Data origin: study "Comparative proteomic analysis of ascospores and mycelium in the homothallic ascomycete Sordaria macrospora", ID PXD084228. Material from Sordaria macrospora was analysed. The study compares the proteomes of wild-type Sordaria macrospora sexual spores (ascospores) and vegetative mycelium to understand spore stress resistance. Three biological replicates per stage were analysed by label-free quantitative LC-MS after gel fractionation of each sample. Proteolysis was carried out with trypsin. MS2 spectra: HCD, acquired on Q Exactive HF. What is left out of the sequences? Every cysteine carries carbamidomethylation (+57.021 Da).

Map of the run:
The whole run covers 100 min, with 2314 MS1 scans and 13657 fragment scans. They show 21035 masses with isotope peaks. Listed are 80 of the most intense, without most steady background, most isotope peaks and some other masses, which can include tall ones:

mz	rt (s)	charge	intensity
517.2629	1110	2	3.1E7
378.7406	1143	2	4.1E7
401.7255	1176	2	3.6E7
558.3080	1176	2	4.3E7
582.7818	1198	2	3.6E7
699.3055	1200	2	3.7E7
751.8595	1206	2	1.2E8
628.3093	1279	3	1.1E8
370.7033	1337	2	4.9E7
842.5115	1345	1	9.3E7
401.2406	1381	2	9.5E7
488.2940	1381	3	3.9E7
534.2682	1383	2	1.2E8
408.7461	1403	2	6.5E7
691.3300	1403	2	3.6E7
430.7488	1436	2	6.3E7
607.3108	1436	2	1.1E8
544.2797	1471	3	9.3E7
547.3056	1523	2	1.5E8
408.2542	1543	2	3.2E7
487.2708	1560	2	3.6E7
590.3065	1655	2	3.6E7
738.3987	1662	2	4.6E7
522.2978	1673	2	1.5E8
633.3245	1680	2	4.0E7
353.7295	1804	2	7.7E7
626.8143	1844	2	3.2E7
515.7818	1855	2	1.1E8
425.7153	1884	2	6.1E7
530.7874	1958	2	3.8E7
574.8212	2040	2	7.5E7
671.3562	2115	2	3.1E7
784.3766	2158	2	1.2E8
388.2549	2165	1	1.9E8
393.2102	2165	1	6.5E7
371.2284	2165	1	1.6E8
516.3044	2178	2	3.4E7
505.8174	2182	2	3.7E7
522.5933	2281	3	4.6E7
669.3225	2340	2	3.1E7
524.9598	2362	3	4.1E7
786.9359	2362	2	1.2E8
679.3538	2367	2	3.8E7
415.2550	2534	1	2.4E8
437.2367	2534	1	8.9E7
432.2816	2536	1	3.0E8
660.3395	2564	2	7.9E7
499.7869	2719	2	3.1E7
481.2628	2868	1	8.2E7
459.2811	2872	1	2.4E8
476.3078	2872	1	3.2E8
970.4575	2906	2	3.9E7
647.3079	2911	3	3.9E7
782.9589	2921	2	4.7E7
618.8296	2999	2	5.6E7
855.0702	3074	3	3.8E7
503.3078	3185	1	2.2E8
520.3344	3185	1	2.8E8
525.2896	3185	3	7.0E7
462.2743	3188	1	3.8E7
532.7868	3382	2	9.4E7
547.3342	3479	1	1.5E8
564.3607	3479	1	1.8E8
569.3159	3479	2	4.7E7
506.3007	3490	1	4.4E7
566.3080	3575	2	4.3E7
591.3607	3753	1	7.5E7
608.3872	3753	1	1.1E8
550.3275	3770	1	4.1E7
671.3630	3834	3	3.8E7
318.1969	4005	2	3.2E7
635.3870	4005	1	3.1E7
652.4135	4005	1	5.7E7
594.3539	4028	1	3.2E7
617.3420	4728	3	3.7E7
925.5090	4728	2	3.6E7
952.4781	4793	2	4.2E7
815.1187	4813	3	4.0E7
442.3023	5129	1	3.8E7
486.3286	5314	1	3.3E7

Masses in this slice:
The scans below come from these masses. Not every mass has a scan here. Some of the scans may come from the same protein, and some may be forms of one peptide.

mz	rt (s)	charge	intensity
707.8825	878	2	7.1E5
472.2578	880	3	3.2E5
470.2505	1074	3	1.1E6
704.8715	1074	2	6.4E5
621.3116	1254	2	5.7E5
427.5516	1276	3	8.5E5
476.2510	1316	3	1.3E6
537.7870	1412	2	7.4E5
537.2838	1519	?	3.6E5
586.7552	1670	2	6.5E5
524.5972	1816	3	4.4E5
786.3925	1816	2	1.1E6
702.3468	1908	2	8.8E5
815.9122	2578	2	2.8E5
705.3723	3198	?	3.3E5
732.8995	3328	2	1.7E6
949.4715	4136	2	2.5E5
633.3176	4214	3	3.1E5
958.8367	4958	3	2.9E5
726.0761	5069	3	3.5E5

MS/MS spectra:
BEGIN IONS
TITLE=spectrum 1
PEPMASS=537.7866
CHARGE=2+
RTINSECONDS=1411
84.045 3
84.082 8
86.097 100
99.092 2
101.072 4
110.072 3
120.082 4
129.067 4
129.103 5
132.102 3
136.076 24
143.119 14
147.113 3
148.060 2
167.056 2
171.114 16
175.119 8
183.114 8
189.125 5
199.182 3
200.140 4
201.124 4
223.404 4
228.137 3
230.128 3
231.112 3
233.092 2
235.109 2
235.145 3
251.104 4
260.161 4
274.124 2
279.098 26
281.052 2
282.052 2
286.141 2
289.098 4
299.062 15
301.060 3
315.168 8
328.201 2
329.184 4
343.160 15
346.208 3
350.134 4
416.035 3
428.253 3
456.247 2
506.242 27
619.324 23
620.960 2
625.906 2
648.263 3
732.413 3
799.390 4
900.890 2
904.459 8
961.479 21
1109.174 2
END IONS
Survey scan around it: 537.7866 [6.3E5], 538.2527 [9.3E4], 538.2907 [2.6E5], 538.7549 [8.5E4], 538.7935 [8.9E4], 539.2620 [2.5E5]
Sequence: LGGDIICQAK
Est. probability: 0.99
Fragment matches: {"immonium Q-NH3": 84.045, "immonium K-NH3": 84.082, "immonium L/I": 86.097, "immonium Q": 101.072, "y1-H2O": 129.103, "a2": 143.119, "y1": 147.113, "b2": 171.114, "a3": 200.140, "y2-NH3": 201.124, "b3": 228.137, "int. IC": 274.124, "int. GDI": 286.141, "int. CQ": 289.098, "a4": 315.168, "y3-H2O": 328.201, "y3-NH3": 329.184, "b4": 343.160, "y3": 346.208, "a5": 428.253, "b5": 456.247, "y4": 506.242, "y5": 619.324, "y6": 732.413, "y8": 904.459, "y9": 961.479}

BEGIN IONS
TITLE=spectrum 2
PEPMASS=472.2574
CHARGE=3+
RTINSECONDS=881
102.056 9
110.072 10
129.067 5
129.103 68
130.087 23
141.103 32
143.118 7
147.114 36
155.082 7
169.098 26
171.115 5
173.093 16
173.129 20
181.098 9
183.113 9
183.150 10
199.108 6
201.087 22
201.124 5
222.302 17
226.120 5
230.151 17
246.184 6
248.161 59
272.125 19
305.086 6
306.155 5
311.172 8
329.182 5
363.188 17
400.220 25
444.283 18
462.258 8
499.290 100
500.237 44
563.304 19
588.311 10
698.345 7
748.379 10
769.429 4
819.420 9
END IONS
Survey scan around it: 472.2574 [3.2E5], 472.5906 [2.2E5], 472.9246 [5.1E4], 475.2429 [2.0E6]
Sequence: KAEAVPAGQTVDTK
Est. probability: 0.99
Fragment matches: {"immonium E": 102.056, "int. AG": 129.067, "y1-H2O": 129.103, "y1-NH3": 130.087, "int. PA-CO": 141.103, "int. AV-CO": 143.118, "y1": 147.114, "int. PA": 169.098, "int. AV": 171.115, "y3-H2O^2": 173.093, "int. TV-CO": 173.129, "b2-NH3": 183.113, "int. AE": 201.087, "int. TV": 201.124, "int. PAG": 226.120, "y2-H2O": 230.151, "y2": 248.161, "int. AEA": 272.125, "b3-H2O": 311.172, "b3": 329.182, "y3": 363.188, "b4": 400.220, "y4": 462.258, "b5": 499.290, "y5": 563.304, "y7": 748.379, "y8": 819.420}

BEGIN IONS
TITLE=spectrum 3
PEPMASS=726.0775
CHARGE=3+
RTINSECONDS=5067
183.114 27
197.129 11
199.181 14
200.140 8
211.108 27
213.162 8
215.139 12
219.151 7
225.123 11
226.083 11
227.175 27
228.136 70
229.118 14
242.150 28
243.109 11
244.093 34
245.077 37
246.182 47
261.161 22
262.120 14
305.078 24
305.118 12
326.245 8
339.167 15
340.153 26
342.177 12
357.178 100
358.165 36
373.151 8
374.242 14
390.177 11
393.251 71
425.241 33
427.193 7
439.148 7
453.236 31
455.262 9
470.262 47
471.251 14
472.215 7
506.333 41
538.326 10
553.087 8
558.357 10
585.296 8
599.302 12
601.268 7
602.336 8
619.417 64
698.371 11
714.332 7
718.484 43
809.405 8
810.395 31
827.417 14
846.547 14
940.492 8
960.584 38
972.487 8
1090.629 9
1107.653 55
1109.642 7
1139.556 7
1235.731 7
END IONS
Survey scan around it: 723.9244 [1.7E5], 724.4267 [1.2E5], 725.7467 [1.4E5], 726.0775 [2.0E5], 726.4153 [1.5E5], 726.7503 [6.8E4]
Sequence: LNELLDELQFNQVIIFVK picked at isotope +1
Est. probability: 0.99
Fragment matches: {"y3^2": 197.129, "int. LL-CO": 199.181, "a2": 200.140, "b2-NH3": 211.108, "int. VI": 213.162, "int. NE-H2O": 226.083, "int. LL": 227.175, "b2": 228.136, "int. LD": 229.118, "int. LQ": 242.150, "int. NQ": 243.109, "int. NE": 244.093, "int. DE": 245.077, "y2": 246.182, "int. IF": 261.161, "int. FN": 262.120, "int. VII": 326.245, "b3-H2O": 339.167, "b3-NH3": 340.153, "int. NQV": 342.177, "b3": 357.178, "int. IIF": 374.242, "int. QFN": 390.177, "y3": 393.251, "b4-NH3": 453.236, "int. NQVI": 455.262, "b4": 470.262, "y4": 506.333, "y5": 619.417, "b6": 698.371, "y6": 718.484, "b7-H2O": 809.405, "b7-NH3": 810.395, "b7": 827.417, "y7": 846.547, "b8": 940.492, "y8": 960.584, "y9-NH3": 1090.629, "y9": 1107.653, "y10": 1235.731}

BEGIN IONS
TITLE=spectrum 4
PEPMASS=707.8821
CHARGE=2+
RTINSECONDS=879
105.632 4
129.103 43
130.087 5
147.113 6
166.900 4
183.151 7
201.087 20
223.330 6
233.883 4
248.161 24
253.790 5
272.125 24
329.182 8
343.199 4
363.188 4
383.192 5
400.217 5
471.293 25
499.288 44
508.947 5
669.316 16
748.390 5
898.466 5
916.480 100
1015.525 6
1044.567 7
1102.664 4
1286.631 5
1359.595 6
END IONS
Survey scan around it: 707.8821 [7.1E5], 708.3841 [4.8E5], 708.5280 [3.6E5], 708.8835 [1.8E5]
The same neutral mass as scan 2, in a different charge state and at about the same time. Shared peaks include that scan's b3, b4, b5, y1, y2, y3 and y7.
Sequence: KAEAVPAGQTVDTK
Est. probability: 0.99
Fragment matches: {"y1-H2O": 129.103, "y1-NH3": 130.087, "y1": 147.113, "int. AE": 201.087, "y2": 248.161, "int. AEA": 272.125, "b3": 329.182, "y3": 363.188, "b4-NH3": 383.192, "b4": 400.217, "a5": 471.293, "b5": 499.288, "y7": 748.390, "y9-H2O": 898.466, "y9": 916.480}

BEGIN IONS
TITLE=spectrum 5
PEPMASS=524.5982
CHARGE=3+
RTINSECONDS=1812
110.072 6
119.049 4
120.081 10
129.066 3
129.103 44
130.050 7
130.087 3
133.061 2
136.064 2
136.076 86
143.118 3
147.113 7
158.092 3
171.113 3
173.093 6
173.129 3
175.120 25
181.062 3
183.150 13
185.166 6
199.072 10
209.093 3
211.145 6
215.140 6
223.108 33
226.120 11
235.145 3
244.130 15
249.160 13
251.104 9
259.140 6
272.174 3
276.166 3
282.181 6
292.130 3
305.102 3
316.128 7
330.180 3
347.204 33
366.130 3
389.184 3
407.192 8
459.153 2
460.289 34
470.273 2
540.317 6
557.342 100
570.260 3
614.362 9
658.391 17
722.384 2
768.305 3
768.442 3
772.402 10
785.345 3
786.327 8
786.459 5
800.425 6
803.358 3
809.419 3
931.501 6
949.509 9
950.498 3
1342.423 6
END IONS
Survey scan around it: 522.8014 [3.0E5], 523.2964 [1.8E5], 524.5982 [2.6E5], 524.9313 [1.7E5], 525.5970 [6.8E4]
Sequence: (ac)-SSYDKYQTPLATR
Est. probability: 0.99
Fragment matches: {"b1": 130.050, "immonium Y": 136.076, "y1-NH3": 158.092, "int. AT": 173.093, "y1": 175.120, "int. PL-CO": 183.150, "b2-H2O": 199.072, "int. PL": 211.145, "int. SY-CO": 223.108, "int. DK": 244.130, "int. SY": 251.104, "y2-NH3": 259.140, "y2": 276.166, "int. PLA": 282.181, "int. YQ": 292.130, "y3-NH3": 330.180, "y3": 347.204, "int. SYD": 366.130, "int. YDK": 407.192, "y4": 460.289, "y5-NH3": 540.317, "y5": 557.342, "int. YDKY": 570.260, "y6": 658.391, "y7-H2O": 768.442, "b6": 786.327, "y8-H2O": 931.501, "y8": 949.509}

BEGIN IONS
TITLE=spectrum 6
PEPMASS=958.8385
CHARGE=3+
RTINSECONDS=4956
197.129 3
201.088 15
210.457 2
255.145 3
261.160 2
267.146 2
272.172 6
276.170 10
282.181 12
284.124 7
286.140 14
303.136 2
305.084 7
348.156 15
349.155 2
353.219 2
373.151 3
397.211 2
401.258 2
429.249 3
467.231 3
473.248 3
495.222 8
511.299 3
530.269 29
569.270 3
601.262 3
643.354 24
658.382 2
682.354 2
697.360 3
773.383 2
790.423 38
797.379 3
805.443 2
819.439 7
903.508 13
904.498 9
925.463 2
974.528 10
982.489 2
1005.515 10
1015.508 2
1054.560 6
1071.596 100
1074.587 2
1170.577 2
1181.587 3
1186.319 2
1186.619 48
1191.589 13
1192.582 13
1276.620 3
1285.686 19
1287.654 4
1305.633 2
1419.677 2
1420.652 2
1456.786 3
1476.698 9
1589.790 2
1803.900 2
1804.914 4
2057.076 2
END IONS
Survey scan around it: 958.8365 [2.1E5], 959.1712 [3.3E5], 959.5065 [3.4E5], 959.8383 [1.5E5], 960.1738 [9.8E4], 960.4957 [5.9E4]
Sequence: AEFFKPVWGEIDGLVDPALFIGNSPR
Est. probability: 0.99
Fragment matches: {"int. PV": 197.129, "b2": 201.088, "y2-NH3": 255.145, "int. LF": 261.160, "y2": 272.172, "int. FK": 276.170, "int. PAL": 282.181, "int. DPA": 284.124, "int. IDG": 286.140, "b3": 348.156, "int. WGE": 373.151, "int. DPAL": 397.211, "int. PALF": 429.249, "a4": 467.231, "y4": 473.248, "b4": 495.222, "y5": 530.269, "int. PVWGE": 569.270, "y6": 643.354, "int. PVWGEI": 682.354, "y7-NH3": 773.383, "y7": 790.423, "b7": 819.439, "y8": 903.508, "y9": 974.528, "b8": 1005.515, "y10-NH3": 1054.560, "y10": 1071.596, "y11": 1186.619, "b10": 1191.589, "y12": 1285.686, "b11-NH3": 1287.654, "b12": 1419.677, "b13": 1476.698, "b14": 1589.790, "b16": 1803.900, "b16 M+1": 1804.914}

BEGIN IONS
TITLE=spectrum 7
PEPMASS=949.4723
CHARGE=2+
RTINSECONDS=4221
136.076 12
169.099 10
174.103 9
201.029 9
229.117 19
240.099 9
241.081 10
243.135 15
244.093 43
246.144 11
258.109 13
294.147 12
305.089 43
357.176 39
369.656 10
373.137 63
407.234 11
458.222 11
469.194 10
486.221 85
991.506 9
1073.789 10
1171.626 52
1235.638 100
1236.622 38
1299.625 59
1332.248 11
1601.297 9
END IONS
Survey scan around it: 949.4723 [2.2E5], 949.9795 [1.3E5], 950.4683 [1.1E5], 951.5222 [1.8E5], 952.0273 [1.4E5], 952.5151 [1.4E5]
Sequence: IDQELPFM(ox)ATESILM(ox)K
Est. probability: 0.90
Fragment matches: {"b2": 229.117, "y2": 294.147, "b3": 357.176, "int. DQE": 373.137, "y3": 407.234, "a4": 458.222, "b4-NH3": 469.194, "b4": 486.221, "y9-CH4SO": 991.506, "y11-CH4SO": 1235.638, "y11": 1299.625}

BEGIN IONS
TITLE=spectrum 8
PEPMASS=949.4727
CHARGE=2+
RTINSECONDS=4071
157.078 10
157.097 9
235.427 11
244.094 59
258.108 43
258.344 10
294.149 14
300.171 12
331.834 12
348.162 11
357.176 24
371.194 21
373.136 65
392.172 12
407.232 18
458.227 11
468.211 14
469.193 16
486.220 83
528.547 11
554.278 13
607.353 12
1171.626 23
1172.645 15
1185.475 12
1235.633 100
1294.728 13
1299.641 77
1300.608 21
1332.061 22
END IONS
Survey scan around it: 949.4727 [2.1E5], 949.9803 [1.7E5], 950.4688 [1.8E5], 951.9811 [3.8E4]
Same precursor as scan 7, but 2 min earlier. The peaks in common include that scan's b3, b4, y2, y3 and y11.
Sequence: IDQELPFM(ox)ATESILM(ox)K
Est. probability: 0.90
Fragment matches: {"y2": 294.149, "b3": 357.176, "int. QEL": 371.194, "int. DQE": 373.136, "y3": 407.232, "a4": 458.227, "b4-H2O": 468.211, "b4-NH3": 469.193, "b4": 486.220, "y5": 607.353, "y11-CH4SO": 1235.633, "y11": 1299.641}

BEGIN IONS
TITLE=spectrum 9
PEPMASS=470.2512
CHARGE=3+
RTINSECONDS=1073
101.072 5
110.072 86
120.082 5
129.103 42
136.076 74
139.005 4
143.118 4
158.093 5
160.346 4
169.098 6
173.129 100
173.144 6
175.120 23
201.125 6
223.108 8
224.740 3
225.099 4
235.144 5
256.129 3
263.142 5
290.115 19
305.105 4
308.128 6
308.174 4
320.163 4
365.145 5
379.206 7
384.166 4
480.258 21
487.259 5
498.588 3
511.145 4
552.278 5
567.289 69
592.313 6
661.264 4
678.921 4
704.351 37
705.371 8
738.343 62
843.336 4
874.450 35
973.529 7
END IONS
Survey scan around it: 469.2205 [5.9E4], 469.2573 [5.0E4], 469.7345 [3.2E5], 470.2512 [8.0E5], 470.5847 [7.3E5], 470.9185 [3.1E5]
Sequence: KGSYVGIHSTGFR
Est. probability: 0.99
Fragment matches: {"immonium H": 110.072, "immonium F": 120.082, "immonium Y": 136.076, "y1-NH3": 158.093, "b2-NH3": 169.098, "y1": 175.120, "int. HS": 225.099, "int. YV-CO": 235.144, "b3-NH3": 256.129, "int. YV": 263.142, "int. GSY-H2O": 290.115, "int. GSY": 308.128, "int. GIH": 308.174, "int. YVG": 320.163, "y3": 379.206, "y4": 480.258, "y9^2": 487.259, "y5": 567.289, "b6": 592.313, "y6": 704.351, "y8": 874.450, "y9": 973.529}

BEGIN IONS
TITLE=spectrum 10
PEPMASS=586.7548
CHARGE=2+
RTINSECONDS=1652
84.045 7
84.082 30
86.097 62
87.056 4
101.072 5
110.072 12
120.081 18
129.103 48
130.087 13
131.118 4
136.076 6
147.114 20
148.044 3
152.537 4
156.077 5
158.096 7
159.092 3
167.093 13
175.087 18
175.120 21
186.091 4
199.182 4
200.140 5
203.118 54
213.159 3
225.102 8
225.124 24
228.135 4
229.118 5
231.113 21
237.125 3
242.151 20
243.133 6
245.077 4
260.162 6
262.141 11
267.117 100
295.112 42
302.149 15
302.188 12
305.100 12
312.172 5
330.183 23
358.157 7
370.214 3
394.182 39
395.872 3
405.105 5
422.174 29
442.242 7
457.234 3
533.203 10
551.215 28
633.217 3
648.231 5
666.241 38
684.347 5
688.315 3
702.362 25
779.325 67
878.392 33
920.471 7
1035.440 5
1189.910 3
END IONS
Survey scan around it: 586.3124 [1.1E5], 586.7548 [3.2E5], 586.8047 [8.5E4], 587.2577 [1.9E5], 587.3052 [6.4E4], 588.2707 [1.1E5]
Sequence: M(ox)FVLDECDK
Est. probability: 0.99
Fragment matches: {"immonium E-H2O": 84.045, "immonium K-NH3": 84.082, "immonium L/I": 86.097, "immonium F": 120.081, "y1-H2O": 129.103, "y1-NH3": 130.087, "y1": 147.114, "int. VL": 213.159, "int. LD": 229.118, "b2-CH4SO": 231.113, "int. DE": 245.077, "y2": 262.141, "a2": 267.117, "b2": 295.112, "b3-CH4SO": 330.183, "b3": 394.182, "y3": 422.174, "int. VLDE": 457.234, "y4-H2O": 533.203, "y4": 551.215, "y5-H2O": 648.231, "y5": 666.241, "y6": 779.325, "y7": 878.392}

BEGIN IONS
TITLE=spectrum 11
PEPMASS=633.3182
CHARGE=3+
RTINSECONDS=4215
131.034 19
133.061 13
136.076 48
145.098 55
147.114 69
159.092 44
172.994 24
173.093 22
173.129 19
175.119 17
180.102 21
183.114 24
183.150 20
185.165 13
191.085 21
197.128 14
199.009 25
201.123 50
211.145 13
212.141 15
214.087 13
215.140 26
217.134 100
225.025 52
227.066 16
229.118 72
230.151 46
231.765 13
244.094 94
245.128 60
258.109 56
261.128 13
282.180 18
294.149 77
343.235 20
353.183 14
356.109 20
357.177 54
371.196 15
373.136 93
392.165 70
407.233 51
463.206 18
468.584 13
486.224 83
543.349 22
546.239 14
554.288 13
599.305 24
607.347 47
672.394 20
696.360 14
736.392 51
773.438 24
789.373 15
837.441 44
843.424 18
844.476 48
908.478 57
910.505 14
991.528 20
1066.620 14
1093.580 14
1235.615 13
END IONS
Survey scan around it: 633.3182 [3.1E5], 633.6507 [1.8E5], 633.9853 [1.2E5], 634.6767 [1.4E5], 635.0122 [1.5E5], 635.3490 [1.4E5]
The same neutral mass as scan 8, in a different charge state, but 2 min later. The peaks in common include scan 8's b3, b4, y2, y3 and y5.
Sequence: IDQELPFM(ox)ATESILM(ox)K
Est. probability: 0.99
Fragment matches: {"y1": 147.114, "a2": 201.123, "b2": 229.118, "y2-CH4SO": 230.151, "y2": 294.149, "y3-CH4SO": 343.235, "int. QEL-H2O": 353.183, "b3": 357.177, "int. QEL": 371.196, "int. DQE": 373.136, "int. PFM(ox)": 392.165, "y3": 407.233, "b4": 486.224, "y5-CH4SO": 543.349, "b5": 599.305, "y5": 607.347, "y6-CH4SO": 672.394, "b6": 696.360, "y6": 736.392, "y7-CH4SO": 773.438, "y7": 837.441, "b7": 843.424, "y8-CH4SO": 844.476, "y8": 908.478}

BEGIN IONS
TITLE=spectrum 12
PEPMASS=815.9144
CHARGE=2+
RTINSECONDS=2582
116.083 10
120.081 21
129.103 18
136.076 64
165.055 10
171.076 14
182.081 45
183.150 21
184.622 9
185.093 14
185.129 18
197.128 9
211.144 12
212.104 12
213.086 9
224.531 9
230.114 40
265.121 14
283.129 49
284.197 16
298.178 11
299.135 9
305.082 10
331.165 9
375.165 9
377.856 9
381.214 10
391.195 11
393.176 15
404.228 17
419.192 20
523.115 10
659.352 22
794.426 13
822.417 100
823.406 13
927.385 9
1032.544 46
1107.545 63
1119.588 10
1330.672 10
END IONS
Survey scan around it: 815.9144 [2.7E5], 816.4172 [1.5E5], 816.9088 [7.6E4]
Sequence: KAGFPSAYPISTQTY
Est. probability: 0.99
Fragment matches: {"immonium F": 120.081, "immonium Y": 136.076, "y1": 182.081, "int. PI-CO": 183.150, "int. PS": 185.093, "int. PI": 211.144, "int. TQ-H2O": 212.104, "int. TQ": 230.114, "y2-H2O": 265.121, "y2": 283.129, "int. PIS": 298.178, "y3-H2O": 393.176, "b4": 404.228, "int. PSAY": 419.192, "b7": 659.352, "b8": 822.417, "b10": 1032.544, "b11": 1119.588, "b13-H2O": 1330.672}

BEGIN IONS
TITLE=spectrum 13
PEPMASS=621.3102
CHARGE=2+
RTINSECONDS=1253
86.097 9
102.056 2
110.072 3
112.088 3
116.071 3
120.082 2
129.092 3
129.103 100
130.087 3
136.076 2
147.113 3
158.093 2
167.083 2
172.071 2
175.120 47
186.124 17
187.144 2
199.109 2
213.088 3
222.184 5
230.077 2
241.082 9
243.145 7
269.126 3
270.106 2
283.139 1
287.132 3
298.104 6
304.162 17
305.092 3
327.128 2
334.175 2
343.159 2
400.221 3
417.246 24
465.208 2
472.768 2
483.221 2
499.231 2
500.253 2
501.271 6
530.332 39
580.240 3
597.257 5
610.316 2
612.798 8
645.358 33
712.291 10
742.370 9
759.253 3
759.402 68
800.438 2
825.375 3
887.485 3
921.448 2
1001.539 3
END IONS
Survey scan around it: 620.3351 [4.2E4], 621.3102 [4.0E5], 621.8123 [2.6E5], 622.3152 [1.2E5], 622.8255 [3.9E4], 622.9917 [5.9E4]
Sequence: (pyro)-QEGGKNDLLER
Est. probability: 0.99
Fragment matches: {"immonium L/I": 86.097, "immonium E": 102.056, "immonium R-NH3": 112.088, "y1-NH3": 158.093, "y1": 175.120, "int. GK": 186.124, "a2": 213.088, "int. ND": 230.077, "b2": 241.082, "int. KN": 243.145, "a3": 270.106, "y2-NH3": 287.132, "b3": 298.104, "y2": 304.162, "y3-NH3": 400.221, "y3": 417.246, "b5-H2O": 465.208, "y8^2": 472.768, "b5": 483.221, "y9^2": 501.271, "y4": 530.332, "b6-NH3": 580.240, "parent-NH3^2": 612.798, "y5": 645.358, "b7": 712.291, "y6-NH3": 742.370, "y6": 759.402, "b8": 825.375, "y9": 1001.539}

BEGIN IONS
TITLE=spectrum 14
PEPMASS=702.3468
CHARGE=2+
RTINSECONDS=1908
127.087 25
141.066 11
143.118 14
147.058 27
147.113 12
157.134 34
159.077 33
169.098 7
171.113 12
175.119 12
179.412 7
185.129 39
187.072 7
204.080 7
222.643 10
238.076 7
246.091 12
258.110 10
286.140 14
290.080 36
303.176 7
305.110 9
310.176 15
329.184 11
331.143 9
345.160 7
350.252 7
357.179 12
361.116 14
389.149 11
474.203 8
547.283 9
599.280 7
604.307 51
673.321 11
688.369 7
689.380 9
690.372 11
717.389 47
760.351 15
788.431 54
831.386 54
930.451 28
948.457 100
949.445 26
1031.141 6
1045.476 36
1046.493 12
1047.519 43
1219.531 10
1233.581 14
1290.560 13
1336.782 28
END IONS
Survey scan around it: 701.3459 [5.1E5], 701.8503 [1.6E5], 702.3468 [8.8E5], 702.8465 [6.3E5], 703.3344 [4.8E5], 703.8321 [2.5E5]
Sequence: VAN(deam)AVCALGATAER
Est. probability: 0.99
Fragment matches: {"a2": 143.118, "b2": 171.113, "y1": 175.119, "int. AN(deam)A": 258.110, "b3": 286.140, "a4": 329.184, "int. AVC": 331.143, "int. CAL": 345.160, "b4": 357.179, "y5": 547.283, "y6": 604.307, "y7": 717.389, "y8": 788.431, "y9-H2O": 930.451, "y9": 948.457, "y10": 1047.519, "y12": 1233.581}

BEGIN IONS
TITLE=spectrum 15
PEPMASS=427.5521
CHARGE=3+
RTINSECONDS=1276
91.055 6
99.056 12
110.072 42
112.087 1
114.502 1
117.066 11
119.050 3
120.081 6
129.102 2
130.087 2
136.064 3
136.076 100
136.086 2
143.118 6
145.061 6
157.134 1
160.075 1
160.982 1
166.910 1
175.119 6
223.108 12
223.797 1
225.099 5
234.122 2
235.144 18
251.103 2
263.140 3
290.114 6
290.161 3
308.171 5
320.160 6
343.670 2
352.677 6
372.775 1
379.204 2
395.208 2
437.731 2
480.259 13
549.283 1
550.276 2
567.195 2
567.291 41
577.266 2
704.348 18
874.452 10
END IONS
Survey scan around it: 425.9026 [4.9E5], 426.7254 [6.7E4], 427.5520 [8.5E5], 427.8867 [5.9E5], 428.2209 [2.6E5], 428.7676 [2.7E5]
Compared with scan 9, the neutral mass is about 128.10 Da lighter. Recurring here: scan 9's y1, y3, y4, y5, y6 and y8.
Sequence: GSYVGIHSTGFR
Est. probability: 0.99
Fragment matches: {"immonium H": 110.072, "immonium R-NH3": 112.087, "a2": 117.066, "immonium F": 120.081, "immonium Y": 136.076, "b2": 145.061, "y1": 175.119, "int. SY-CO": 223.108, "int. HS": 225.099, "int. YV-CO": 235.144, "int. SY": 251.103, "int. YV": 263.140, "b3-H2O": 290.114, "int. GIH": 308.171, "int. YVG": 320.160, "y6-H2O^2": 343.670, "y6^2": 352.677, "y3": 379.204, "y8^2": 437.731, "y4": 480.259, "y5-H2O": 549.283, "y5": 567.291, "y6": 704.348, "y8": 874.452}

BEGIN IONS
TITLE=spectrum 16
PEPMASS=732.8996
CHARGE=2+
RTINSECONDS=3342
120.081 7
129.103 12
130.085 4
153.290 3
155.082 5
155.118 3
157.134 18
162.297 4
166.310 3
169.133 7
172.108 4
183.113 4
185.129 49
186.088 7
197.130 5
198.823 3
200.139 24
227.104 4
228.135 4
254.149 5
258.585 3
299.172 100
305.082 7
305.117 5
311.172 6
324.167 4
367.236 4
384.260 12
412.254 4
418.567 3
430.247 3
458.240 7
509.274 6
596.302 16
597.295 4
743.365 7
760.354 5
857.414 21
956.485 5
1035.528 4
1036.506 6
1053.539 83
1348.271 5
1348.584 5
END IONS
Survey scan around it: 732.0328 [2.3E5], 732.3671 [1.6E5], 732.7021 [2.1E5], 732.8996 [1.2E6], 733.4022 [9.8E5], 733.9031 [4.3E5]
Sequence: LANLPVNFSNTFK
Est. probability: 0.99
Fragment matches: {"immonium F": 120.081, "y1-H2O": 129.103, "y1-NH3": 130.085, "a2": 157.134, "int. PV-CO": 169.133, "b2": 185.129, "int. AN": 186.088, "int. PV": 197.130, "int. NL-CO": 200.139, "int. NL": 228.135, "b3": 299.172, "int. PVN": 311.172, "a4": 384.260, "b4": 412.254, "int. PVNF": 458.240, "y4": 509.274, "y5": 596.302, "y6": 743.365, "y7": 857.414, "y8": 956.485, "y9-H2O": 1035.528, "y9-NH3": 1036.506, "y9": 1053.539}

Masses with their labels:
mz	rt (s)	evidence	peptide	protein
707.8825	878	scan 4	KAEAVPAGQTVDTK	ATP-dependent RNA helicase SUB2 (A0A8S8ZT97)
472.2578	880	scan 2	KAEAVPAGQTVDTK	ATP-dependent RNA helicase SUB2 (A0A8S8ZT97)
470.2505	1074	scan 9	KGSYVGIHSTGFR	ATP-dependent RNA helicase SUB2 (A0A8S8ZT97)
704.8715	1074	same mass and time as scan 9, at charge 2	KGSYVGIHSTGFR	ATP-dependent RNA helicase SUB2 (A0A8S8ZT97)
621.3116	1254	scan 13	(pyro)-QEGGKNDLLER	Adenylosuccinate lyase (A0A8S8ZNG2)
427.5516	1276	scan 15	GSYVGIHSTGFR	ATP-dependent RNA helicase SUB2 (A0A8S8ZT97)
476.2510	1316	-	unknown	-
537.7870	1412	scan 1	LGGDIICQAK	ATP-dependent RNA helicase SUB2 (A0A8S8ZT97)
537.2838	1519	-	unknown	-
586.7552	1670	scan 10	M(ox)FVLDECDK	ATP-dependent RNA helicase SUB2 (A0A8S8ZT97)
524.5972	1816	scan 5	(ac)-SSYDKYQTPLATR	Adenylosuccinate lyase (A0A8S8ZNG2)
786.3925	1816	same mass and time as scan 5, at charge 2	(ac)-SSYDKYQTPLATR	Adenylosuccinate lyase (A0A8S8ZNG2)
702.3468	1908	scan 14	VAN(deam)AVCALGATAER	Adenylosuccinate lyase (A0A8S8ZNG2)
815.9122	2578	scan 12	KAGFPSAYPISTQTY	Adenylosuccinate lyase (A0A8S8ZNG2)
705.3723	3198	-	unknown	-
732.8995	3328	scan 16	LANLPVNFSNTFK	Adenylosuccinate lyase (A0A8S8ZNG2)
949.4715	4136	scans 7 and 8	IDQELPFM(ox)ATESILM(ox)K	Adenylosuccinate lyase (A0A8S8ZNG2)
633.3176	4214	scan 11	IDQELPFM(ox)ATESILM(ox)K	Adenylosuccinate lyase (A0A8S8ZNG2)
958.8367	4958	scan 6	AEFFKPVWGEIDGLVDPALFIGNSPR	Adenylosuccinate lyase (A0A8S8ZNG2)
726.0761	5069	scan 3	LNELLDELQFNQVIIFVK picked at isotope +1	ATP-dependent RNA helicase SUB2 (A0A8S8ZT97)

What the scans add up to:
- Scans 1, 2, 3, 4, 9, 10 and 15: 6 peptides of ATP-dependent RNA helicase SUB2 (SMACR_05233, A0A8S8ZT97). These scans cover residues 27-53, 86-95, 199-207 and 285-302 of its 434 residues.
- Scans 5, 6, 7, 8, 11, 12, 13, 14 and 16: 7 peptides of Adenylosuccinate lyase (SMACR_05360, A0A8S8ZNG2). These scans cover residues 2-14, 208-222, 230-243, 290-302, 352-367, 395-405 and 409-434 of its 465 residues.